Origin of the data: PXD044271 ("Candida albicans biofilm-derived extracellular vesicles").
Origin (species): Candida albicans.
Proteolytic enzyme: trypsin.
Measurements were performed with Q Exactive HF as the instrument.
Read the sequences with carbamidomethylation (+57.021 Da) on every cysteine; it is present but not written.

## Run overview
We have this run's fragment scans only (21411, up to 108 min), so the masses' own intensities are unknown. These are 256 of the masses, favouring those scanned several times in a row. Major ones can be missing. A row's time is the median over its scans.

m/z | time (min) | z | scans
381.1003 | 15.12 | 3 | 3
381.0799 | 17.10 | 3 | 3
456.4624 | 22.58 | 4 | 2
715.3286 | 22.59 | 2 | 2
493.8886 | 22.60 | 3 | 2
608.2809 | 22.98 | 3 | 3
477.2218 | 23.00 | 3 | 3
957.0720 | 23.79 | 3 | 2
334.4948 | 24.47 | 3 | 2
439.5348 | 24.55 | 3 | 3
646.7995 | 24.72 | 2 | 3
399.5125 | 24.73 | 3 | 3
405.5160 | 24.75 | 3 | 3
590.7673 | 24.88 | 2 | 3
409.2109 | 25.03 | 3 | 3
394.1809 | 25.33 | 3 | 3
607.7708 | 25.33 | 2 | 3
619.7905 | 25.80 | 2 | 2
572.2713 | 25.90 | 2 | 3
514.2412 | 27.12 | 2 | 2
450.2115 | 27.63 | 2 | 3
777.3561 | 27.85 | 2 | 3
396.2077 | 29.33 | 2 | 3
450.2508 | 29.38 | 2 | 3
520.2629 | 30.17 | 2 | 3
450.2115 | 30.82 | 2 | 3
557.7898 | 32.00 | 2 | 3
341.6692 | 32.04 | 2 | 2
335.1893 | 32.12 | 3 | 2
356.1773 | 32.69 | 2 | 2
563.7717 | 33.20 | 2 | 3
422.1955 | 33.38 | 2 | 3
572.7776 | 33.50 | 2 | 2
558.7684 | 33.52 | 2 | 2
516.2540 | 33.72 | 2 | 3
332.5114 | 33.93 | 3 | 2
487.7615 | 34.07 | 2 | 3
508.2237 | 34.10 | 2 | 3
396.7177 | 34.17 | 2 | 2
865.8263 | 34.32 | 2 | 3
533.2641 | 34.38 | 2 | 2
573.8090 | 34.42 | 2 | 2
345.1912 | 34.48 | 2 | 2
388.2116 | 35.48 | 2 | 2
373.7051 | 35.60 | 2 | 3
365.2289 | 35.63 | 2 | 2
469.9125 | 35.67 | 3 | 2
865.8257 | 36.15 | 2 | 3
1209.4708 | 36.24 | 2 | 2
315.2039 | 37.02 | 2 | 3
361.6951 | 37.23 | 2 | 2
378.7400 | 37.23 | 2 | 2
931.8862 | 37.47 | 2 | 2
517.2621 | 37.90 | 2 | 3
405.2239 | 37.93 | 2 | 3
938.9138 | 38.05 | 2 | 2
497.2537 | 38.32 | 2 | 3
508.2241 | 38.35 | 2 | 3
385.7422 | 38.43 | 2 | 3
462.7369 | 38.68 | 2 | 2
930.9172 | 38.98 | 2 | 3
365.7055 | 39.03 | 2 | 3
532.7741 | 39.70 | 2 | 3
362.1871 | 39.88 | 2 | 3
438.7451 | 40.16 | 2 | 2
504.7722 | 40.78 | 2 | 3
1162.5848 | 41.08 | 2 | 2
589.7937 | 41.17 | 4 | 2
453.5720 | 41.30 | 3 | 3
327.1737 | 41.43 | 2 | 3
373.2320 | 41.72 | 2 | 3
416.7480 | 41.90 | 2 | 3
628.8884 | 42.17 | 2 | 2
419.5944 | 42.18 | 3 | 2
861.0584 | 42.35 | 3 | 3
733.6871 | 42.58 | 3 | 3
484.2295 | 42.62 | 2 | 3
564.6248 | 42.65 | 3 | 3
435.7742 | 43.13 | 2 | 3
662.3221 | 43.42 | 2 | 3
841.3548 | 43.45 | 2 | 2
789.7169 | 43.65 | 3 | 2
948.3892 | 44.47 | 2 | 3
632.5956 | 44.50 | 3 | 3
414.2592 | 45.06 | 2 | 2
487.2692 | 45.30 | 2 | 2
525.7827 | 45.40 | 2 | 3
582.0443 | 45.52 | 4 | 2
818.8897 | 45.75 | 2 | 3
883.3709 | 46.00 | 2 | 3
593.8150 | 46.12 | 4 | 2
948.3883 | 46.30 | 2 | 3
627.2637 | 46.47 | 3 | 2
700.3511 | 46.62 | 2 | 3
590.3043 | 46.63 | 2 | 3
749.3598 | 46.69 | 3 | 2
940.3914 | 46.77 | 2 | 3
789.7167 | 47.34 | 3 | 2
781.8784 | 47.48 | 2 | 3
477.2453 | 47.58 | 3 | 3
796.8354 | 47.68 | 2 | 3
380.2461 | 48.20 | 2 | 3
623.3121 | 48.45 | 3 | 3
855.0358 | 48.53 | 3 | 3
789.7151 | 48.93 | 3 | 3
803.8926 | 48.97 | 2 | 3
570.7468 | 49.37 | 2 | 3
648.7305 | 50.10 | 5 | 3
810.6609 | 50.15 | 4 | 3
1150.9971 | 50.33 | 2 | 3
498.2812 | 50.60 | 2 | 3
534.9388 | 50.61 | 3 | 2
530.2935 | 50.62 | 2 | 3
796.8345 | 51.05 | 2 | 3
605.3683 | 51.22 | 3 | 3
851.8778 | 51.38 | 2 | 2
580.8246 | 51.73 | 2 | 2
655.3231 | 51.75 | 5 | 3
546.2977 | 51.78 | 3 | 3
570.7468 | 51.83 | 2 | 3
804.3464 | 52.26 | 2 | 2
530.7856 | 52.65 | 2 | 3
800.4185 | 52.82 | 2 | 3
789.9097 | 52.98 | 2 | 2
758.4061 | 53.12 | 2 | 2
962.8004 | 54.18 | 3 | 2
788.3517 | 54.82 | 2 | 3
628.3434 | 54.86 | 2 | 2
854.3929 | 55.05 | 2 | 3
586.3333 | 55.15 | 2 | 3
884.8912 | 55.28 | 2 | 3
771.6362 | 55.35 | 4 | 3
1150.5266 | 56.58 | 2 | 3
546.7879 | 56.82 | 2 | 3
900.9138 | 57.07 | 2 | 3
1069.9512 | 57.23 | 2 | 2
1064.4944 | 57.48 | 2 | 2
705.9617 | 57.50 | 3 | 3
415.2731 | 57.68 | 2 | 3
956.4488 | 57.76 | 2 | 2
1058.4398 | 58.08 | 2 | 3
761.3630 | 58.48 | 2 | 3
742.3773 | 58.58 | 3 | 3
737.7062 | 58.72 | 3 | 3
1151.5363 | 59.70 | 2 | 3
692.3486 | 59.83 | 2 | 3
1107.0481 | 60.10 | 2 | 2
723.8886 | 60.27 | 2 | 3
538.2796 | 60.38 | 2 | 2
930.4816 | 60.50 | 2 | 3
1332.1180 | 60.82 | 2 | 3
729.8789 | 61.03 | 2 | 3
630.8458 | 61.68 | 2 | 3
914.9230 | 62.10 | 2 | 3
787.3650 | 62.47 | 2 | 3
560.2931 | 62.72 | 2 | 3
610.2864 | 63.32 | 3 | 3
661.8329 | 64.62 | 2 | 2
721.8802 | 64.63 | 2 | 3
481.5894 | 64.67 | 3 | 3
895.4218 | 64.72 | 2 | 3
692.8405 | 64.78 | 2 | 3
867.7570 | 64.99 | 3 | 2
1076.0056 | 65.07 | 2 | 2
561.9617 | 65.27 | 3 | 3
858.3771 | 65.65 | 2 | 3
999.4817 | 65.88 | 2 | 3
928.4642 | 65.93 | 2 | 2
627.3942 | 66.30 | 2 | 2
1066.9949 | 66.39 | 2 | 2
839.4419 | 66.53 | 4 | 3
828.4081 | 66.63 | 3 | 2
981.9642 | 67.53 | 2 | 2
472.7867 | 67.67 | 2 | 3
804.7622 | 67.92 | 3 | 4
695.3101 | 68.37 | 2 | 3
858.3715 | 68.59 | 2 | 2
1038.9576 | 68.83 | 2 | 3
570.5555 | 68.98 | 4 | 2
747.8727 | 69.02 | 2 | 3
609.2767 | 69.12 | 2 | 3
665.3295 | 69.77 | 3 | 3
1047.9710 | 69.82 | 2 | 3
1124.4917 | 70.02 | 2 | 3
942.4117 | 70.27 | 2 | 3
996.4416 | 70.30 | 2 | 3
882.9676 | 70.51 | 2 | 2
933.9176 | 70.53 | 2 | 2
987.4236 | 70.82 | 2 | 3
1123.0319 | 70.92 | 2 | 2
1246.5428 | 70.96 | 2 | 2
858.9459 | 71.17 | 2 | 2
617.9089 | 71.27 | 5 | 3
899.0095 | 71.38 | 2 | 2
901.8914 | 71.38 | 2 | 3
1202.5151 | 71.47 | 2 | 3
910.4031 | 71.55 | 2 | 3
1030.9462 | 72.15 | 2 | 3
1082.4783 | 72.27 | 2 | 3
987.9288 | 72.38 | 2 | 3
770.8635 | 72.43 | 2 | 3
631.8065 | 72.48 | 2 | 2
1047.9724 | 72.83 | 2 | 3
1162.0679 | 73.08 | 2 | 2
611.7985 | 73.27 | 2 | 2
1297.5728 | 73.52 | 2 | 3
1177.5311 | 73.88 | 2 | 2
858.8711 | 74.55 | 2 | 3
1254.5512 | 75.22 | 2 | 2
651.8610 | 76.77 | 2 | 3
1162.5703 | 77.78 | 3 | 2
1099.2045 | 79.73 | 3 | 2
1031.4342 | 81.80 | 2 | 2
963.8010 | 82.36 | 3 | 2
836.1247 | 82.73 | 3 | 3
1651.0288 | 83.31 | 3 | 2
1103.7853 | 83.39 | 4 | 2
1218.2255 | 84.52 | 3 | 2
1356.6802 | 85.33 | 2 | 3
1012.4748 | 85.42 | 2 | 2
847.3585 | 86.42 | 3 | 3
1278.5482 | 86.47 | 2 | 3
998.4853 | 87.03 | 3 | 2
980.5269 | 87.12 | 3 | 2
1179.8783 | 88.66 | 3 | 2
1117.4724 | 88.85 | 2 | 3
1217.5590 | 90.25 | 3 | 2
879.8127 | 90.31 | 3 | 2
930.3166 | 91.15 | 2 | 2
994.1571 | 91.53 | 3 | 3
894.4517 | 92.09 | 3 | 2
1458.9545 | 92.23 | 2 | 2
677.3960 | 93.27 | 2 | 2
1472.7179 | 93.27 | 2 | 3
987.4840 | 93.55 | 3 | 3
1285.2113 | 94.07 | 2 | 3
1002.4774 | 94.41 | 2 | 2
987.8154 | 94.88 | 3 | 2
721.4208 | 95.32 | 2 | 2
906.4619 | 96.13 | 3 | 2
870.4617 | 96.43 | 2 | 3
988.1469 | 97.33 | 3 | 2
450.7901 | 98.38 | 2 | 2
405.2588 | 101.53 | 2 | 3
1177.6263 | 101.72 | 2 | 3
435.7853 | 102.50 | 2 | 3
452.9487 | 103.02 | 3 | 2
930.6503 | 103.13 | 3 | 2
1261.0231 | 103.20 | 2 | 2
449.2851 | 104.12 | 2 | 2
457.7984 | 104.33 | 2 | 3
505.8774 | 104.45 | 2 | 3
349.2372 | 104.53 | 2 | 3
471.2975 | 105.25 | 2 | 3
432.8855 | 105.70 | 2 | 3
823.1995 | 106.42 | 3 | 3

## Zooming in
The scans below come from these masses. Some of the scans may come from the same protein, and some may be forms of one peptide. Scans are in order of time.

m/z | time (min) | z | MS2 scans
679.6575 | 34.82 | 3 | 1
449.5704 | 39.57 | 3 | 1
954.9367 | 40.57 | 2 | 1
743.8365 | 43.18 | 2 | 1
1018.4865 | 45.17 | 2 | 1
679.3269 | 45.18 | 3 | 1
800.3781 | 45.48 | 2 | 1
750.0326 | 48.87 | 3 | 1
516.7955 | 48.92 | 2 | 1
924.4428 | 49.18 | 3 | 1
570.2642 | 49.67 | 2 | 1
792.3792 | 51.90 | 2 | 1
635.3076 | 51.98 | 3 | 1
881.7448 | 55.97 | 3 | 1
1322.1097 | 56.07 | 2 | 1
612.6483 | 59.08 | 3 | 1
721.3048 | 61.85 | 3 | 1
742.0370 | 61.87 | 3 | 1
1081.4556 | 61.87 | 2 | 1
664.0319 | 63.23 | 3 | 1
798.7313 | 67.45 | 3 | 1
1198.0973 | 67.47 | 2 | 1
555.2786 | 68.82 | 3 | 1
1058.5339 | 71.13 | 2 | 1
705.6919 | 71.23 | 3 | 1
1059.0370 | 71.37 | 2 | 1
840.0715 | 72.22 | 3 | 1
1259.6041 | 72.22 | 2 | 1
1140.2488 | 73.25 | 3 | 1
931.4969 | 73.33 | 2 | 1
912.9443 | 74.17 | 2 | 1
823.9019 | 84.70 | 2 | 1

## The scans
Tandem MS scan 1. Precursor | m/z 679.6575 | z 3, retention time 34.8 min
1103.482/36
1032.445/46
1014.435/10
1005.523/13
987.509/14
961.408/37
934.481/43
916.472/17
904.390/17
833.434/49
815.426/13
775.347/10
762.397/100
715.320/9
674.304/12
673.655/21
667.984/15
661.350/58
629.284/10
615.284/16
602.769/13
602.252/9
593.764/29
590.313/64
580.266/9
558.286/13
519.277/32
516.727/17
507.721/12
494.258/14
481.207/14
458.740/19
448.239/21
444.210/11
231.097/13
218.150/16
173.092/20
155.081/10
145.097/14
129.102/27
Top candidate: KEGETETEGAATATAAATEAK, probability 0.99
Identified fragments:
129.10 y1-H2O
145.10 int AT-CO
155.08 int AT-H2O
173.09 int AT
218.15 y2
231.10 int ET
444.21 b4
448.24 y4
458.74 y10-H2O++
481.21 b9++
494.26 y11-H2O++
507.72 b10-H2O++
516.73 b10++
519.28 y5
558.29 y13-H2O++
590.31 y6
593.76 b12-H2O++
602.77 b12++
629.28 b13-H2O++
661.35 y7
673.66 p-H2O+++
674.30 b6
715.32 b15-H2O++
762.40 y8
775.35 b7
815.43 y9-H2O
833.43 y9
904.39 b8
916.47 y10-H2O
934.48 y10
961.41 b9
987.51 y11-H2O
1005.52 y11
1014.44 b10-H2O
1032.45 b10
1103.48 b11

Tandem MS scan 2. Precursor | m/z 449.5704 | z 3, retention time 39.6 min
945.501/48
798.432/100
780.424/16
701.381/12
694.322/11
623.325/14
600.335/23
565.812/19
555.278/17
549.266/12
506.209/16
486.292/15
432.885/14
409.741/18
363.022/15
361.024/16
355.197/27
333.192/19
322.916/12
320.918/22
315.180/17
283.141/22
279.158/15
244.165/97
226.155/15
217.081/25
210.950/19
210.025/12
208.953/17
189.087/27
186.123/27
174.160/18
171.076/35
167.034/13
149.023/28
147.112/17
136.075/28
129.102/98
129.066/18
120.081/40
Top candidate: TDGKFPTNIEPK, probability 0.99
Identified fragments:
120.08 imm(F)
129.10 y1-H2O
147.11 y1
186.12 int GK
189.09 a2
217.08 b2
226.16 y2-H2O
244.17 y2
333.19 int GKF
355.20 y3-H2O
486.29 y4
549.27 b5
555.28 int PTNIE
565.81 y10++
600.34 y5
623.33 y11++
701.38 y6
780.42 y7-H2O
798.43 y7
945.50 y8

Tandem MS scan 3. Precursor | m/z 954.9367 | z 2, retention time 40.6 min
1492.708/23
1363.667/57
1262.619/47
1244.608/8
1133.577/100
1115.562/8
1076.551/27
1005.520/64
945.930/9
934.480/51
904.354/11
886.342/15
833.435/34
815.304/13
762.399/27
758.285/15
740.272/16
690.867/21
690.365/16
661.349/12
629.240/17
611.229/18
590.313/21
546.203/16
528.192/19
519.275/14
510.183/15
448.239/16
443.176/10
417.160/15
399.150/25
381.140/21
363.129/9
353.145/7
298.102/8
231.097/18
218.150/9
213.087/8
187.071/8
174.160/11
Compared with scan 1, this peptide measures about 128.09 Da lighter. Recurring here: that scan's y4, y5, y6, y7, y8, y9, y10 and y11. Shifted by that mass: scan 1's b6 to 546.20 (b5 here), b10 to 904.35 (b9 here).
Top candidate: EGETETEGAATATAAATEAK, probability 0.99
Identified fragments:
187.07 b2
213.09 int ET-H2O
218.15 y2
231.10 int ET
298.10 b3-H2O
399.15 b4-H2O
417.16 b4
448.24 y4
519.28 y5
528.19 b5-H2O
546.20 b5
590.31 y6
629.24 b6-H2O
661.35 y7
758.29 b7-H2O
762.40 y8
815.30 b8-H2O
833.44 y9
886.34 b9-H2O
904.35 b9
934.48 y10
945.93 p-H2O++
1005.52 y11
1076.55 y12
1115.56 y13-H2O
1133.58 y13
1244.61 y14-H2O
1262.62 y14
1363.67 y15
1492.71 y16

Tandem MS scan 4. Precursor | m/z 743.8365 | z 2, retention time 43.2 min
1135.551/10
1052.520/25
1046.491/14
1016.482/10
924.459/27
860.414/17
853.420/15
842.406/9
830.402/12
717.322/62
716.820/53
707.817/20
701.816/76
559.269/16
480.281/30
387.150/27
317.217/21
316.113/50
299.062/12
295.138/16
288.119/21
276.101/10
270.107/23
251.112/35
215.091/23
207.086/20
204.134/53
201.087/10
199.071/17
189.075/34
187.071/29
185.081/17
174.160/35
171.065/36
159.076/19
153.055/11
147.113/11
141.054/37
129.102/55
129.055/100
Top candidate: DTAM(+15.99)QACNVYIGK, probability 0.99
Identified fragments:
129.10 y1-H2O
147.11 y1
199.07 b2-H2O
204.13 y2
270.11 b3-H2O
288.12 b3
317.22 y3
480.28 y4
853.42 y7
924.46 y8
1052.52 y9
1135.55 y10-CH4SO

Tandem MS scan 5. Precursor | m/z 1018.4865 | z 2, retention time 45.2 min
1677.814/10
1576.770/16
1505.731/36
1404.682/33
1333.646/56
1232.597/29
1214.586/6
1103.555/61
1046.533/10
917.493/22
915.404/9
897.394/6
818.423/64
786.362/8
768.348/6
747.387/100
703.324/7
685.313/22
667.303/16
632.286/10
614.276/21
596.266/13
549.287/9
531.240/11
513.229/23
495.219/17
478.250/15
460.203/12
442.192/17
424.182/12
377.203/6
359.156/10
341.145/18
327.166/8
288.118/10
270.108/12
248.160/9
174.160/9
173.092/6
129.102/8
Top candidate: DATATATATEGEVAPTATETK, probability 0.99
Identified fragments:
129.10 y1-H2O
173.09 int AT
248.16 y2
270.11 b3-H2O
288.12 b3
341.15 b4-H2O
359.16 b4
377.20 y3
442.19 b5-H2O
460.20 b5
478.25 y4
513.23 b6-H2O
531.24 b6
549.29 y5
614.28 b7-H2O
632.29 b7
685.31 b8-H2O
703.32 b8
747.39 y7
786.36 b9-H2O
818.42 y8
915.40 b10-H2O
917.49 y9
1046.53 y10
1103.56 y11
1214.59 y12-H2O
1232.60 y12
1333.65 y13
1404.68 y14
1505.73 y15
1576.77 y16
1677.81 y17

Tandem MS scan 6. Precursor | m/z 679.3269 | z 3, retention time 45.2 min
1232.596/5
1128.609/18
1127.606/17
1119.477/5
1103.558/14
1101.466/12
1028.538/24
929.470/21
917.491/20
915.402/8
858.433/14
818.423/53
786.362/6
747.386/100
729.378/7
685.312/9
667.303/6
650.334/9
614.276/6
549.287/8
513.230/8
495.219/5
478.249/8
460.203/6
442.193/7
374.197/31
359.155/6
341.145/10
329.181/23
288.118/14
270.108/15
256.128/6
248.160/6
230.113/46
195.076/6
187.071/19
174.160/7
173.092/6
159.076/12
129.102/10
The same neutral mass as scan 5, in a different charge state and at about the same time. The peaks in common include that scan's y2, y4, y5, y7, y8, y9, y11 and y12.
Top candidate: DATATATATEGEVAPTATETK, probability 0.99
Identified fragments:
129.10 y1-H2O
159.08 a2
173.09 int AT
187.07 b2
248.16 y2
270.11 b3-H2O
288.12 b3
341.15 b4-H2O
359.16 b4
374.20 y7++
442.19 b5-H2O
460.20 b5
478.25 y4
513.23 b6-H2O
549.29 y5
614.28 b7-H2O
650.33 y6
685.31 b8-H2O
729.38 y7-H2O
747.39 y7
786.36 b9-H2O
818.42 y8
915.40 b10-H2O
917.49 y9
1101.47 b12-H2O
1103.56 y11
1119.48 b12
1232.60 y12

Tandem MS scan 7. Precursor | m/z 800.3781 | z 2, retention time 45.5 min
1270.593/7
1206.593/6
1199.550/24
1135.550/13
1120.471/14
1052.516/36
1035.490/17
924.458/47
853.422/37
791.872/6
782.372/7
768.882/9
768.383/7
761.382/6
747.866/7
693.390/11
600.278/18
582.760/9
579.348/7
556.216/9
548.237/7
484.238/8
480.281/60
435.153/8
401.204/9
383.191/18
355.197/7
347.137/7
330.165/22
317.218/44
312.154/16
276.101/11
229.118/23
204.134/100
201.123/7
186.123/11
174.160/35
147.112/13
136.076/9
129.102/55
Relative to scan 4, this peptide measures about 113.08 Da heavier. Recurring here: scan 4's y1, y2, y3, y4, y7, y8 and y9. Shifted by that mass: that scan's b3 to 401.20 (b4 here).
Top candidate: LDTAM(+15.99)QACNVYIGK, probability 0.99
Identified fragments:
129.10 y1-H2O
136.08 imm(Y)
147.11 y1
186.12 y2-H2O
201.12 a2
204.13 y2
229.12 b2
276.10 int M(+15.99)Q
312.15 b3-H2O
317.22 y3
330.17 b3
347.14 int AM(+15.99)Q
383.19 b4-H2O
401.20 b4
435.15 int DTAM(+15.99)
480.28 y4
484.24 b5-CH4SO
548.24 b5
579.35 y5
600.28 y10++
693.39 y6
768.38 p-CH4SO++
768.88 p-CH4SO++ M+1
853.42 y7
924.46 y8
1035.49 y9-NH3
1052.52 y9
1120.47 b10
1135.55 y10-CH4SO
1199.55 y10
1206.59 y11-CH4SO
1270.59 y11

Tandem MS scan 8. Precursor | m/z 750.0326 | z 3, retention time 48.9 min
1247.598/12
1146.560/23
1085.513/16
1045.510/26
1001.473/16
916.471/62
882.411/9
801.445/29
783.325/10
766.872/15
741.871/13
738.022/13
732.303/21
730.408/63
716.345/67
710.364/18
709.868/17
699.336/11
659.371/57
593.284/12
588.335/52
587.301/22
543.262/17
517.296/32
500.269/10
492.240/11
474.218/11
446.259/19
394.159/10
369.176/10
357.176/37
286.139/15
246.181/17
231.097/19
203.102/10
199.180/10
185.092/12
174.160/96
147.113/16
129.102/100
Top candidate: DTKEIEPSTTTEDAAAAAAEVK, probability 0.99
Identified fragments:
129.10 y1-H2O
147.11 y1
185.09 int PS
203.10 int TT
231.10 int TE
246.18 y2
286.14 int PST
446.26 y4
474.22 b4
492.24 b9-H2O++
500.27 y5-NH3
517.30 y5
587.30 b5
588.34 y6
593.28 b11-H2O++
659.37 y7
716.35 b6
730.41 y8
766.87 y16++
801.45 y9
882.41 b8-H2O
916.47 y10
1001.47 b9
1045.51 y11
1146.56 y12
1247.60 y13

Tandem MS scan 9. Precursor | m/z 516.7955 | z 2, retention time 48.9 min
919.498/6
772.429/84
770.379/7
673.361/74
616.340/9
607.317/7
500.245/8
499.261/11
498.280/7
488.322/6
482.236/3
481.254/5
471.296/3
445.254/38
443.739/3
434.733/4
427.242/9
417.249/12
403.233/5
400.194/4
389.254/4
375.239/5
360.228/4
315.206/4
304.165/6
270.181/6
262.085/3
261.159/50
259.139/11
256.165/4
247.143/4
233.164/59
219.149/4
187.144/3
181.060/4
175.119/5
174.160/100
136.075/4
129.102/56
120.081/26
Top candidate: LFVGVPASSR, probability 0.99
Identified fragments:
120.08 imm(F)
175.12 y1
219.15 int FV-CO
233.16 a2
247.14 int FV
256.17 int VGV
259.14 y5++
261.16 b2
304.17 int FVG
360.23 b3
389.25 a4
403.23 int FVGV
417.25 b4
499.26 y5-H2O
500.25 y5-NH3
616.34 y6
673.36 y7
772.43 y8
919.50 y9

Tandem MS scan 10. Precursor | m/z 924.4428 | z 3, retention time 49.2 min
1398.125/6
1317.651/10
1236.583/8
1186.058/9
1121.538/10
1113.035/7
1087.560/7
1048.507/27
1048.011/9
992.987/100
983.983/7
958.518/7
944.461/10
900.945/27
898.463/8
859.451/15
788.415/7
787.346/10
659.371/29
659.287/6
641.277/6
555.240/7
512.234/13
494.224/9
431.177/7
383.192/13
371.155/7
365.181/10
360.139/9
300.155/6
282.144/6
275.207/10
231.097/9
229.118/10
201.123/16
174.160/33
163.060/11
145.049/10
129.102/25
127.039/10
Top candidate: EVATEEQPSPSADITEEVAEPTADKK, probability 0.99
Identified fragments:
129.10 y1-H2O
201.12 a2
229.12 b2
231.10 int TE
275.21 y2
282.14 b3-H2O
300.16 b3
360.14 int TEE
371.16 int PSAD
383.19 b4-H2O
431.18 int ATEE
512.23 b5-H2O
555.24 int PSPSAD
641.28 b6-H2O
659.29 b6
659.37 y6
787.35 b7
788.42 y7
859.45 y8
900.95 y17++
944.46 y18++
958.52 y9
983.98 y19-H2O++
992.99 y19++
1048.01 y20-H2O++
1048.51 y20-NH3++
1087.56 y10
1113.04 y21-NH3++
1121.54 y21++
1186.06 y22++
1236.58 y23++
1317.65 y12

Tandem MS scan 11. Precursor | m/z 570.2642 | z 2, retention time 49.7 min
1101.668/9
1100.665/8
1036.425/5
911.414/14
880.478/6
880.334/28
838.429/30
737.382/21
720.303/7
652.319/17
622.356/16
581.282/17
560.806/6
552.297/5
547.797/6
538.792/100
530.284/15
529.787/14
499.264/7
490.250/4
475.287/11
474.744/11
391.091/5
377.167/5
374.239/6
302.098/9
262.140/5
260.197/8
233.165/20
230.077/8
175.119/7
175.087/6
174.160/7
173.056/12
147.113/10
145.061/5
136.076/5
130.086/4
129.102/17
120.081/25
Top candidate: DGETDFTNLK, probability 0.99
Identified fragments:
120.08 imm(F)
129.10 y1-H2O
130.09 y1-NH3
145.06 a2
147.11 y1
173.06 b2
260.20 y2
302.10 b3
374.24 y3
475.29 y4
622.36 y5
737.38 y6
838.43 y7
880.33 b8

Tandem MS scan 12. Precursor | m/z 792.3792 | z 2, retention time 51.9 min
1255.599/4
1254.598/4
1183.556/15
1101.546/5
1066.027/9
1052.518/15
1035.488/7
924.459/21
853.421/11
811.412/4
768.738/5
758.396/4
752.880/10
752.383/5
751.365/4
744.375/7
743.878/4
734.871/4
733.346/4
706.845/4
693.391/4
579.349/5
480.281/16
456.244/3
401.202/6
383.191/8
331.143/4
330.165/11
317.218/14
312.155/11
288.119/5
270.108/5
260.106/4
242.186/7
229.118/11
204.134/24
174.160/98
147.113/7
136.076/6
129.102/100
Compared with scan 7, this peptide measures about 16.00 Da lighter. Recurring here: that scan's y2, y3, y4, y5, y6, y7, y8 and y9. Moved by the same mass: scan 7's y10 to 1183.56, y11 to 1254.60.
Top candidate: LDTAMQACNVYIGK, probability 0.99
Identified fragments:
129.10 y1-H2O
136.08 imm(Y)
147.11 y1
204.13 y2
229.12 b2
270.11 int DTA-H2O
288.12 int DTA
312.16 b3-H2O
317.22 y3
330.17 b3
331.14 int AMQ
383.19 b4-H2O
401.20 b4
480.28 y4
579.35 y5
693.39 y6
853.42 y7
924.46 y8
1035.49 y9-NH3
1052.52 y9
1183.56 y10
1254.60 y11
1255.60 y11 M+1

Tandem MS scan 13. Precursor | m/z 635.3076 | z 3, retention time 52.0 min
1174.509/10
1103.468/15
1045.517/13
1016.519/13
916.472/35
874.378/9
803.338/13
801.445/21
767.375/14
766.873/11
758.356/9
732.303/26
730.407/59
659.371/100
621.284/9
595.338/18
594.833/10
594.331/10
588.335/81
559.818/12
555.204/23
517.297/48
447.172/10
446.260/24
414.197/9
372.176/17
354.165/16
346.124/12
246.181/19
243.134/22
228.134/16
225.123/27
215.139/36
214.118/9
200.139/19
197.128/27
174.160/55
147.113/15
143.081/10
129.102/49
Relative to scan 8, the neutral mass is about 344.17 Da lighter. The peaks in common include that scan's y5, y6, y7, y8, y9, y10, y11 and y16++. Moved by the same mass: scan 8's b5 to 243.13 (b2 here), b6 to 372.18 (b3 here).
Top candidate: EIEPSTTTEDAAAAAAEVK, probability 0.99
Identified fragments:
129.10 y1-H2O
143.08 int AA
147.11 y1
214.12 int AAA
215.14 a2
225.12 b2-H2O
243.13 b2
246.18 y2
346.12 int TED
354.17 b3-H2O
372.18 b3
446.26 y4
447.17 int TTED
517.30 y5
588.34 y6
659.37 y7
730.41 y8
758.36 b7
766.87 y16++
767.38 y16++ M+1
801.45 y9
916.47 y10
1045.52 y11
1103.47 b10
1174.51 b11

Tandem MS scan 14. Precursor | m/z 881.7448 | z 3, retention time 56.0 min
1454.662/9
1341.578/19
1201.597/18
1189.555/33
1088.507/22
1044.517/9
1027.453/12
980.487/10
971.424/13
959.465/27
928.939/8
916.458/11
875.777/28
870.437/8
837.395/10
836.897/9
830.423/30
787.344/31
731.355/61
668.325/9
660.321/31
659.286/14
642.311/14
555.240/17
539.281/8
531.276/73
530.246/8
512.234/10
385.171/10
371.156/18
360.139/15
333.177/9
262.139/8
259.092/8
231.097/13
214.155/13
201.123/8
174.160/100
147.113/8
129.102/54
Against scan 10, this peptide measures about 128.09 Da lighter. Recurring here: scan 10's b6 and b7. Moved by the same mass: that scan's y2 to 147.11 (y1 here), y6 to 531.28 (y5 here), y7 to 660.32 (y6 here), y8 to 731.36 (y7 here), y9 to 830.42 (y8 here).
Top candidate: EVATEEQPSPSADITEEVAEPTADK, probability 0.99
Identified fragments:
129.10 y1-H2O
147.11 y1
201.12 a2
231.10 int TE
259.09 int EE
262.14 y2
333.18 y3
360.14 int TEE
371.16 int PSAD
385.17 int PTAD
512.23 b5-H2O
530.25 b5
531.28 y5
555.24 int PSPSAD
642.31 y6-H2O
659.29 b6
660.32 y6
731.36 y7
787.34 b7
830.42 y8
836.90 y16++
837.40 y16++ M+1
928.94 y18++
959.47 y9
971.42 b9
1088.51 y10
1189.56 y11
1341.58 b13
1454.66 b14

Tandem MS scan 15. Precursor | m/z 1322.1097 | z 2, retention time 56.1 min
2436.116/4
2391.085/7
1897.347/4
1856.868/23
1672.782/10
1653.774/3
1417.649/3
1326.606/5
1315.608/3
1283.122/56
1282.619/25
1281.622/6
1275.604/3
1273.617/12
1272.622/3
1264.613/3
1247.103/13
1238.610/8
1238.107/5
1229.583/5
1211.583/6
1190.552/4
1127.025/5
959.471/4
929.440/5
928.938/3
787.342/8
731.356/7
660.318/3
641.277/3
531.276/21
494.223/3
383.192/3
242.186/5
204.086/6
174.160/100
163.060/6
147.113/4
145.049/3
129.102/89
Same neutral mass as scan 14, in a different charge state and at about the same time. The peaks in common include scan 14's b7, y1, y5, y6, y7, y9 and y18++.
Top candidate: EVATEEQPSPSADITEEVAEPTADK, probability 0.90
Identified fragments:
129.10 y1-H2O
147.11 y1
383.19 b4-H2O
531.28 y5
641.28 b6-H2O
660.32 y6
731.36 y7
787.34 b7
928.94 y18++
929.44 y18++ M+1
959.47 y9
1417.65 y13
1672.78 y16
1856.87 y18

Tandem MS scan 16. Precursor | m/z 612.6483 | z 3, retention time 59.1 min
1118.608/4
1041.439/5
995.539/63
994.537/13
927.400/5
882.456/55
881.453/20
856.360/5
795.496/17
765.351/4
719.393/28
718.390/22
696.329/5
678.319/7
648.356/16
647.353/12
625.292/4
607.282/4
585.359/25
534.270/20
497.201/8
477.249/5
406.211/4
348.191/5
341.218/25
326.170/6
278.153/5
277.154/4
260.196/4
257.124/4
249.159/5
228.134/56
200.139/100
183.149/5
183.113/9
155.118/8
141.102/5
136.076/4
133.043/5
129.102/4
Top candidate: DHASLTACANPIPLDLK, probability 0.90
Identified fragments:
129.10 y1-H2O
133.04 imm(C(cam))
260.20 y2
585.36 y5
607.28 b6-H2O
625.29 b6
678.32 b7-H2O
696.33 b7
795.50 y7
856.36 b8
927.40 b9
1041.44 b10
Looks chimeric with: NILYAIGAQMK (2+), giving b2 228.13, y2 278.15, b3 341.22, y3 406.21, y4 477.25, y5 534.27, y6 647.35, y7 718.39, y8 881.45, y9 994.54

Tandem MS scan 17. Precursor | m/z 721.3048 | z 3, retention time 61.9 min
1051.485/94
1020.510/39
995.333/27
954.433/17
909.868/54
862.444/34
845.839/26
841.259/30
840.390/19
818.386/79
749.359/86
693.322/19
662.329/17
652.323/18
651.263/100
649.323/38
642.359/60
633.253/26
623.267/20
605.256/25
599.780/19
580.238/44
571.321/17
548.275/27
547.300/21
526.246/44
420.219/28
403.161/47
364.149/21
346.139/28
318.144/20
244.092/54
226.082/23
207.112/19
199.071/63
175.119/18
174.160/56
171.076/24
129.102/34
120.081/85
Top candidate: CYCNQDPGFGTISDCLVR, probability 0.90
Identified fragments:
120.08 imm(F)
175.12 y1
547.30 y4
652.32 y12-H2O++
662.33 y5
749.36 y6
841.26 b6
862.44 y7
995.33 b8
1020.51 y9

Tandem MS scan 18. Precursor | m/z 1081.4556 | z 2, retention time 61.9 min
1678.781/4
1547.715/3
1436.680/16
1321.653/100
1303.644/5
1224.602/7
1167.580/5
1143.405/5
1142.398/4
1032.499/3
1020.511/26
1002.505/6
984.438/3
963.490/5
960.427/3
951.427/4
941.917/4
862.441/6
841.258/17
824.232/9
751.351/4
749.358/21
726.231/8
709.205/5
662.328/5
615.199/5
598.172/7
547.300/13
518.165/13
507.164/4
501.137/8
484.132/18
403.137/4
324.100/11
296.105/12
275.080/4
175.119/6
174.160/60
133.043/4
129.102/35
Same neutral mass as scan 17, at another charge and at about the same time. Recurring here: that scan's b6, y1, y4, y5, y6, y7 and y9.
Top candidate: CYCNQDPGFGTISDCLVR, probability 0.99
Identified fragments:
133.04 a1
175.12 y1
275.08 int CN
296.11 a2
324.10 b2
403.14 int CNQ
484.13 b3
518.17 int CNQD
547.30 y4
598.17 b4
662.33 y5
709.21 b5-NH3
726.23 b5
749.36 y6
824.23 b6-NH3
841.26 b6
862.44 y7
963.49 y8
1002.51 y9-H2O
1020.51 y9
1142.40 b9
1143.41 b9 M+1
1167.58 y10
1224.60 y11
1303.64 y12-H2O
1321.65 y12
1436.68 y13
1547.72 y14-NH3
1678.78 y15

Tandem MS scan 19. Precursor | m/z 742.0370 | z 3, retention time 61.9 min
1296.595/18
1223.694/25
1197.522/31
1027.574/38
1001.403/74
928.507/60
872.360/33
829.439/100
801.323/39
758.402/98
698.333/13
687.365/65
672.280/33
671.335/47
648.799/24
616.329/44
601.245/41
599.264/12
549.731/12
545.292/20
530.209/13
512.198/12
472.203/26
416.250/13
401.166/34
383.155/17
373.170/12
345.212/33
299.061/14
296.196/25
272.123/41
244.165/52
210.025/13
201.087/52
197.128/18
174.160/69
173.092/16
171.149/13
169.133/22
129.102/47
Top candidate: AEAEAEAEAEPVVVAAAAEATPK, probability 0.99
Identified fragments:
129.10 y1-H2O
169.13 int PV-CO
173.09 a2
197.13 int PV
201.09 b2
244.17 y2
272.12 b3
296.20 int PVV
345.21 y3
373.17 a4
383.16 b4-H2O
401.17 b4
416.25 y4
472.20 b5
545.29 y5
601.25 b6
616.33 y6
672.28 b7
687.37 y7
758.40 y8
801.32 b8
829.44 y9
872.36 b9
928.51 y10
1001.40 b10
1027.57 y11
1197.52 b12
1223.69 y13
1296.60 b13

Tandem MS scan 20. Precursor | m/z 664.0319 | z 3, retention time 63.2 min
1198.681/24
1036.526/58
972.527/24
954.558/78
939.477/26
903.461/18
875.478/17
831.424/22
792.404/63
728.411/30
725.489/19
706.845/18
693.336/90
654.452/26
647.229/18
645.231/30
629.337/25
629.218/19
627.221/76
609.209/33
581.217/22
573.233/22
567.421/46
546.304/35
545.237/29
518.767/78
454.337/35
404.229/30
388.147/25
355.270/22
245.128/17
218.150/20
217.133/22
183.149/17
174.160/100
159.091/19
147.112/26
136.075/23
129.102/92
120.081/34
Top candidate: KIIVLSANDPFVM(+15.99)AAWAK, probability 0.99
Identified fragments:
120.08 imm(F)
129.10 y1-H2O
147.11 y1
159.09 imm(W)
217.13 int PF-CO
218.15 y2
245.13 int PF
355.27 b3
388.15 int SAND
404.23 y3
454.34 b4
518.77 y9++
546.30 y5
567.42 b5
629.34 y6-CH4SO
654.45 b6
693.34 y6
725.49 b7
728.41 y7-CH4SO
792.40 y7
875.48 y8-CH4SO
939.48 y8
954.56 b9
972.53 y9-CH4SO
1036.53 y9
1198.68 b11

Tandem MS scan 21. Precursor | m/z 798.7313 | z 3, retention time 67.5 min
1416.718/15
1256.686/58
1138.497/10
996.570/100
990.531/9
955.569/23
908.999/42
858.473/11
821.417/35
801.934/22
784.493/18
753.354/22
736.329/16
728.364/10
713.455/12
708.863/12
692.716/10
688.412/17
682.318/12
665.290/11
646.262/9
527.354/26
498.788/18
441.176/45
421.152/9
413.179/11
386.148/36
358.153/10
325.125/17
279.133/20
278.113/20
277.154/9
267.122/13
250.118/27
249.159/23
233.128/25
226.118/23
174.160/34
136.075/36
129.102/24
Top candidate: NYYLGAAPQCPYPDASVGPLLK, probability 0.90
Identified fragments:
129.10 y1-H2O
136.08 imm(Y)
226.12 int PQ
249.16 int YL-CO
250.12 a2
277.15 int YL
278.11 b2
386.15 int PQC
413.18 a3
421.15 int CPY
441.18 b3
498.79 y10++
527.35 y5
646.26 int PQCPY
665.29 b6-NH3
682.32 b6
708.86 y13++
713.46 y7
736.33 b7-NH3
753.35 b7
784.49 y8
821.42 y15++
996.57 y10
1138.50 b10
1256.69 y12
1416.72 y13

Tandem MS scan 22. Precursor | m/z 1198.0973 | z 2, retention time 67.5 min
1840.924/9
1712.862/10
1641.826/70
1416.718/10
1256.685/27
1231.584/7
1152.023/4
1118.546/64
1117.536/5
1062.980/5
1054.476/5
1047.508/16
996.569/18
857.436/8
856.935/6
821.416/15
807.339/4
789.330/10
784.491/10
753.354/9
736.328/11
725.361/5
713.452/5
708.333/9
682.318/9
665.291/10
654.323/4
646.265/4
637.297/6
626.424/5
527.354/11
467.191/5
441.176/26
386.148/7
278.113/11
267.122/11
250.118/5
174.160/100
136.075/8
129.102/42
Top candidate: NYYLGAAPQCPYPDASVGPLLK with an M+1 precursor, probability 0.99
Identified fragments:
129.10 y1-H2O
136.08 imm(Y)
250.12 a2
278.11 b2
386.15 int PQC
441.18 b3
527.35 y5
626.42 y6
646.27 int PQCPY
654.32 a6
665.29 b6-NH3
682.32 b6
713.45 y7
725.36 a7
736.33 b7-NH3
753.35 b7
784.49 y8
821.42 y15++
856.94 y16++
857.44 y16++ M+1
996.57 y10
1256.69 y12
1416.72 y13
1641.83 y15
1712.86 y16
1840.92 y18

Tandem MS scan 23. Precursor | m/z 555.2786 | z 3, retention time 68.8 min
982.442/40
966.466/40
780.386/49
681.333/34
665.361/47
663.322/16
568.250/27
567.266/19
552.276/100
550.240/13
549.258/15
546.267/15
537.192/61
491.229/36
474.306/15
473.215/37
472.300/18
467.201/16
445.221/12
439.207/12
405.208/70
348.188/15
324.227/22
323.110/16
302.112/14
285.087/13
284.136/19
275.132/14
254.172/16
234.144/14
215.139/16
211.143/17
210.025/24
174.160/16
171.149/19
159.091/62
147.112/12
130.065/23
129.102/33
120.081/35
Top candidate: QFAHTLWDLFGNSK, probability 0.99
Identified fragments:
120.08 imm(F)
129.10 y1-H2O
147.11 y1
159.09 imm(W)
215.14 int TL
234.14 y2
284.14 b5-H2O++
302.11 int WD
348.19 y3
405.21 y4
467.20 b4-NH3
491.23 b8-H2O++
552.28 y5
567.27 b5-H2O
568.25 b5-NH3
665.36 y6
681.33 b6-NH3
780.39 y7
966.47 y8
982.44 b8-NH3

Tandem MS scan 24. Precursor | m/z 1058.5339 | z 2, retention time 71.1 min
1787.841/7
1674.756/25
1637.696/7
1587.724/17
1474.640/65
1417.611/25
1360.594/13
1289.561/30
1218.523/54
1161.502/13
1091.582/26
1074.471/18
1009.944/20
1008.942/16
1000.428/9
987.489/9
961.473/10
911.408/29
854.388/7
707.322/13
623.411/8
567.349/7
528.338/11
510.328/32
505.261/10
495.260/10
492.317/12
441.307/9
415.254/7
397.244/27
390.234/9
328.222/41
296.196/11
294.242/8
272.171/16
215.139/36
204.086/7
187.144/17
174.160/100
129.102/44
Top candidate: TILLSLGGAAGSYGFSDDATAK with an M+1 precursor, probability 0.99
Identified fragments:
129.10 y1-H2O
187.14 a2
215.14 b2
328.22 b3
390.23 y4
441.31 b4
505.26 y5
510.33 b5-H2O
528.34 b5
623.41 b6-H2O
707.32 y7
854.39 y8
911.41 y9
1074.47 y10
1161.50 y11
1218.52 y12
1289.56 y13
1360.59 y14
1417.61 y15
1474.64 y16
1587.72 y17
1674.76 y18
1787.84 y19

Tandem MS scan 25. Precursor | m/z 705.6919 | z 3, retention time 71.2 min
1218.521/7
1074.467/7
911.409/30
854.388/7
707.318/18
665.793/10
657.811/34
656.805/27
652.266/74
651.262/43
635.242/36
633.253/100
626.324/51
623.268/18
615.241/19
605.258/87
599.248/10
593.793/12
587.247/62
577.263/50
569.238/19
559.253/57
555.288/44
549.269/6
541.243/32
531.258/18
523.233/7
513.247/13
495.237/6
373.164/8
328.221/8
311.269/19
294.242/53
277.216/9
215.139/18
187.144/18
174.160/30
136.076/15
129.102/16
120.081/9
Top candidate: TILLSLGGAAGSYGFSDDATAK, probability 0.90
Identified fragments:
120.08 imm(F)
129.10 y1-H2O
136.08 imm(Y)
187.14 a2
215.14 b2
328.22 b3
707.32 y7
854.39 y8
911.41 y9
1074.47 y10
1218.52 y12

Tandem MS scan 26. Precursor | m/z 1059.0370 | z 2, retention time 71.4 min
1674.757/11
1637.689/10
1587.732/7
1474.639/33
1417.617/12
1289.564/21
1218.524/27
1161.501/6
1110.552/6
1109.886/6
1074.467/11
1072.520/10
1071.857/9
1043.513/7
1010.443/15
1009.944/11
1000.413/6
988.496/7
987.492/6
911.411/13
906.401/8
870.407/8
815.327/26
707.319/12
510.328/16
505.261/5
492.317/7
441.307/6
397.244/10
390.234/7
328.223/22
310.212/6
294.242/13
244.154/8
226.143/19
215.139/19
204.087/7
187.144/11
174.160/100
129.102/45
Top candidate: TILLSLGGAAGSYGFSDDATAK with an M+2 precursor, probability 0.99
Identified fragments:
129.10 y1-H2O
187.14 a2
215.14 b2
310.21 b3-H2O
328.22 b3
390.23 y4
441.31 b4
505.26 y5
510.33 b5-H2O
707.32 y7
911.41 y9
1074.47 y10
1161.50 y11
1218.52 y12
1289.56 y13
1417.62 y15
1474.64 y16
1587.73 y17
1674.76 y18

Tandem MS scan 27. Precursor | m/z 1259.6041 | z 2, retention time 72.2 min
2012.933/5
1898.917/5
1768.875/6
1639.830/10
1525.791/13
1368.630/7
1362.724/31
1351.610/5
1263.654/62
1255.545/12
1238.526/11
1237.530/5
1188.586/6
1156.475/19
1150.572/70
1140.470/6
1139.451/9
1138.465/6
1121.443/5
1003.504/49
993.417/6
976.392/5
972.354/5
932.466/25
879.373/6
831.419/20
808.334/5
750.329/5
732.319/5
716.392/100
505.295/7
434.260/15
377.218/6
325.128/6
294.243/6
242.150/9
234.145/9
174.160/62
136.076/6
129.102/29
Top candidate: ALGYTDEENYVIFATDPNASISK, probability 0.99
Identified fragments:
129.10 y1-H2O
136.08 imm(Y)
234.15 y2
242.15 b3
434.26 y4
505.30 y5
716.39 y7
732.32 b7-H2O
750.33 b7
831.42 y8
879.37 b8
932.47 y9
976.39 b9-NH3
993.42 b9
1003.50 y10
1138.47 b10-H2O
1139.45 b10-NH3
1150.57 y11
1156.48 b10
1237.53 b11-H2O
1238.53 b11-NH3
1255.55 b11
1263.65 y12
1351.61 b12-NH3
1362.72 y13
1368.63 b12
1525.79 y14
1639.83 y15
1768.88 y16
2012.93 y18

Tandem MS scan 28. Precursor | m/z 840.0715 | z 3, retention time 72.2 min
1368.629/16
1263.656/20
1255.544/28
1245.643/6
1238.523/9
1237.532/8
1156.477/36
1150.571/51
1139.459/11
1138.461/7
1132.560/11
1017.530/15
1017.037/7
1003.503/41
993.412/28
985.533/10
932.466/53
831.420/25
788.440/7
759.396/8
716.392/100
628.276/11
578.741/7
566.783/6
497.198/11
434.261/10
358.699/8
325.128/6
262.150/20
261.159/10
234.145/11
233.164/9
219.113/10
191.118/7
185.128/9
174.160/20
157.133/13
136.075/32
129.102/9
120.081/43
The same neutral mass as scan 27, at another charge and at about the same time. The peaks in common include scan 27's y2, y4, y7, y8, y9, y10, y11 and y12.
Top candidate: ALGYTDEENYVIFATDPNASISK, probability 0.99
Identified fragments:
120.08 imm(F)
129.10 y1-H2O
136.08 imm(Y)
157.13 a2
185.13 b2
191.12 int FA-CO
219.11 int FA
233.16 int IF-CO
234.15 y2
261.16 int IF
358.70 y7++
434.26 y4
566.78 y11-H2O++
716.39 y7
831.42 y8
932.47 y9
993.41 b9
1003.50 y10
1132.56 y11-H2O
1138.46 b10-H2O
1139.46 b10-NH3
1150.57 y11
1156.48 b10
1237.53 b11-H2O
1238.52 b11-NH3
1245.64 y12-H2O
1255.54 b11
1263.66 y12
1368.63 b12

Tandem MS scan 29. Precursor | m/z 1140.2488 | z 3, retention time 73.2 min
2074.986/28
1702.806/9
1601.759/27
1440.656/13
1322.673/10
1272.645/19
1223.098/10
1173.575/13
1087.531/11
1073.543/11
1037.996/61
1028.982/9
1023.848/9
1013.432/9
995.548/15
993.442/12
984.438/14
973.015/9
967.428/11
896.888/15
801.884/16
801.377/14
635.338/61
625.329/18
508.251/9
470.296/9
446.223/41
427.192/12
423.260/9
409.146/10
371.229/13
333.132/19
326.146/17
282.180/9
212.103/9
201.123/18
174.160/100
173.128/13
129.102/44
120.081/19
Top candidate: SLFPNNTVVVTAVPGAFTPTCTEQHIPDYLK with an M+2 precursor, probability 0.85
Identified fragments:
120.08 imm(F)
129.10 y1-H2O
173.13 a2
201.12 b2
212.10 int PN
326.15 int PNN
371.23 int VVTA
423.26 y3
427.19 int PNNT
508.25 int EQHI
625.33 int PNNTVV
635.34 y5
801.38 y13++
801.88 y13++ M+1
1023.85 y28+++
1028.98 y18-H2O++
1038.00 y18++
1087.53 y19++
1173.58 y21++
1223.10 y22++
1272.65 y23++
1601.76 y13
1702.81 y14
2074.99 y18

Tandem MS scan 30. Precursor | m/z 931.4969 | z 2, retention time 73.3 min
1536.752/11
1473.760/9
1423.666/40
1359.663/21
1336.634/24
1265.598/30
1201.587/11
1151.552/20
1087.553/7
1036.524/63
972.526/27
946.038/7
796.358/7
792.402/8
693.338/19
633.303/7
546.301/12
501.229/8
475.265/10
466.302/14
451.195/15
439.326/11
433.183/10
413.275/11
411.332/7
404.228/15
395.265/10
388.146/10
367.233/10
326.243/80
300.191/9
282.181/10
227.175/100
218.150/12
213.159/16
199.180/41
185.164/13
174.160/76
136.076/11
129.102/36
Compared with scan 20, this peptide measures about 128.09 Da lighter. The peaks in common include that scan's y2, y3, y5, y6, y7 and y9. Shifted by that mass: scan 20's b3 to 227.18 (b2 here), b4 to 326.24 (b3 here), b5 to 439.33 (b4 here).
Top candidate: IIVLSANDPFVM(+15.99)AAWAK, probability 0.99
Identified fragments:
129.10 y1-H2O
185.16 int IV-CO
199.18 a2
213.16 int IV
218.15 y2
227.18 b2
282.18 int VLS-H2O
300.19 int VLS
326.24 b3
388.15 int SAND
404.23 y3
411.33 a4
413.28 int IVLS
439.33 b4
475.27 y4
546.30 y5
633.30 y11++
693.34 y6
792.40 y7
972.53 y9-CH4SO
1036.52 y9
1087.55 y10-CH4SO
1151.55 y10
1265.60 y11
1336.63 y12
1359.66 y13-CH4SO
1423.67 y13
1536.75 y14

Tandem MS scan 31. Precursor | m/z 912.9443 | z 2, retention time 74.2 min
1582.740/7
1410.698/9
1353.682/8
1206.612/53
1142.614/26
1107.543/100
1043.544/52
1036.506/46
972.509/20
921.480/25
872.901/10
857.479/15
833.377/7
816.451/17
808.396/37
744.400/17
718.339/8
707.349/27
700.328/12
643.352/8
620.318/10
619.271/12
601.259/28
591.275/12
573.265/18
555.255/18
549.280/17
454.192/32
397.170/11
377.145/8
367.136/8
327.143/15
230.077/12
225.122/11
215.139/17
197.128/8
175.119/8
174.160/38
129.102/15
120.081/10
Top candidate: ELGDGFVADLTSAGM(+15.99)GLR, probability 0.99
Identified fragments:
120.08 imm(F)
175.12 y1
215.14 a2
225.12 b2-H2O
230.08 int GDG
377.15 int GDGF
397.17 b4-H2O
454.19 b5-H2O
549.28 y5
591.28 a6
601.26 b6-H2O
619.27 b6
620.32 y6
643.35 y7-CH4SO
700.33 b7-H2O
707.35 y7
718.34 b7
744.40 y8-CH4SO
808.40 y8
857.48 y9-CH4SO
921.48 y9
972.51 y10-CH4SO
1036.51 y10
1043.54 y11-CH4SO
1107.54 y11
1142.61 y12-CH4SO
1206.61 y12
1353.68 y13
1410.70 y14
1582.74 y16

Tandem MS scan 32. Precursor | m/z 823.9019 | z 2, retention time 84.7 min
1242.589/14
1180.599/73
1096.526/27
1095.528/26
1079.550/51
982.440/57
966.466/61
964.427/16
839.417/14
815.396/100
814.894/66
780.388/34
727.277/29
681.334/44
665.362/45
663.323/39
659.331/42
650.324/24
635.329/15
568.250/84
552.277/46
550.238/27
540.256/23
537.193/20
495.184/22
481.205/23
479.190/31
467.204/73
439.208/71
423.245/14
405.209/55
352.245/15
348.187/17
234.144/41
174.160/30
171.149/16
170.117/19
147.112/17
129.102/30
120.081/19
Relative to scan 23, the neutral mass is about 17.02 Da lighter. Shared peaks include that scan's y1, y2, y3, y4, y5, y6, y7 and y8.
Top candidate: (-17.03)-QFAHTLWDLFGNSK, probability 0.99
Identified fragments:
120.08 imm(F)
129.10 y1-H2O
147.11 y1
234.14 y2
348.19 y3
405.21 y4
439.21 a4
467.20 b4
540.26 a5
550.24 b5-H2O
552.28 y5
568.25 b5
659.33 y11++
663.32 b6-H2O
665.36 y6
681.33 b6
780.39 y7
814.89 p-H2O++
815.40 p-H2O++ M+1
964.43 b8-H2O
966.47 y8
982.44 b8
1079.55 y9
1095.53 b9
1096.53 b9 M+1
1180.60 y10
1242.59 b10

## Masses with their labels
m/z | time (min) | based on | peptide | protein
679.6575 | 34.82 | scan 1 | KEGETETEGAATATAAATEAK | Uncharacterized protein (A0A8H6C2Q4)
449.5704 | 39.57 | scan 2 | TDGKFPTNIEPK | AHP1
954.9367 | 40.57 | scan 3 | EGETETEGAATATAAATEAK | Uncharacterized protein (A0A8H6C2Q4)
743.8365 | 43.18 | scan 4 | DTAM(+15.99)QACNVYIGK | CFL2
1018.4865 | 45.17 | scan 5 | DATATATATEGEVAPTATETK | Uncharacterized protein (A0A8H6C2Q4)
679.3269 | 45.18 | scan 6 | DATATATATEGEVAPTATETK | Uncharacterized protein (A0A8H6C2Q4)
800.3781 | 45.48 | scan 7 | LDTAM(+15.99)QACNVYIGK | CFL2
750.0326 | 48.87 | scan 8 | DTKEIEPSTTTEDAAAAAAEVK | Uncharacterized protein (A0A8H6C2Q4)
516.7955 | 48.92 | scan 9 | LFVGVPASSR | CHT3
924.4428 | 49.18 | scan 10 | EVATEEQPSPSADITEEVAEPTADKK | Uncharacterized protein (A0A8H6C2Q4)
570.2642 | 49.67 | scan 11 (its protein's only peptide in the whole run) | DGETDFTNLK | CRD2 (rests on one peptide)
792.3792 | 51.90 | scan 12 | LDTAMQACNVYIGK | CFL2
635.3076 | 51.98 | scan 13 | EIEPSTTTEDAAAAAAEVK | Uncharacterized protein (A0A8H6C2Q4)
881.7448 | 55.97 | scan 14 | EVATEEQPSPSADITEEVAEPTADK | Uncharacterized protein (A0A8H6C2Q4)
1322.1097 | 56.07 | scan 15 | EVATEEQPSPSADITEEVAEPTADK | Uncharacterized protein (A0A8H6C2Q4)
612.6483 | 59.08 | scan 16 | DHASLTACANPIPLDLK | AHP1
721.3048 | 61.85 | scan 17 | CYCNQDPGFGTISDCLVR | CFL2
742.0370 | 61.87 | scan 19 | AEAEAEAEAEPVVVAAAAEATPK | Uncharacterized protein (A0A8H6C2Q4)
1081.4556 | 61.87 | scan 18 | CYCNQDPGFGTISDCLVR | CFL2
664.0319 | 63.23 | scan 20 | KIIVLSANDPFVM(+15.99)AAWAK | AHP1
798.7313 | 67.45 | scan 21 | NYYLGAAPQCPYPDASVGPLLK | CHT3
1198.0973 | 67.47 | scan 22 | NYYLGAAPQCPYPDASVGPLLK with an M+1 precursor | CHT3
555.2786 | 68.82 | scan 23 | QFAHTLWDLFGNSK | CHT3
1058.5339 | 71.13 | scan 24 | TILLSLGGAAGSYGFSDDATAK with an M+1 precursor | CHT3
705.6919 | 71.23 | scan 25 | TILLSLGGAAGSYGFSDDATAK | CHT3
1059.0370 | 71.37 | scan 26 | TILLSLGGAAGSYGFSDDATAK with an M+2 precursor | CHT3
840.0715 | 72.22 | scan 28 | ALGYTDEENYVIFATDPNASISK | AHP1
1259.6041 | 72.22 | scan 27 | ALGYTDEENYVIFATDPNASISK | AHP1
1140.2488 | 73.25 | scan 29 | SLFPNNTVVVTAVPGAFTPTCTEQHIPDYLK with an M+2 precursor | AHP1
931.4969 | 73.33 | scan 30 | IIVLSANDPFVM(+15.99)AAWAK | AHP1
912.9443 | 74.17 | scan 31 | ELGDGFVADLTSAGM(+15.99)GLR | AHP1
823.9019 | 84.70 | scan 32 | (-17.03)-QFAHTLWDLFGNSK | CHT3

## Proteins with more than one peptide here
- Scans 1, 3, 5, 6, 8, 10, 13, 14, 15 and 19: 8 peptides of Uncharacterized protein (FOB64_001946, A0A8H6C2Q4). These scans cover residues 31-52 and 62-151 of its 190 residues.
- Scans 2, 16, 20, 27, 28, 29, 30 and 31: 7 peptides of Thioredoxin peroxidase (AHP1, Q5AF44). These scans cover residues 2-13, 20-67 and 79-137 of its 176 residues.
- Scans 4, 7, 12, 17 and 18: 3 peptides of Cfl2p (CFL2, A0A1D8PME3). These scans cover residues 29-42 and 60-77 of its 738 residues.
- Scans 9, 21, 22, 23, 24, 25, 26 and 32: 4 peptides of Chitinase 3 (CHT3, P40954). These scans cover residues 100-135, 182-203 and 246-255 of its 567 residues.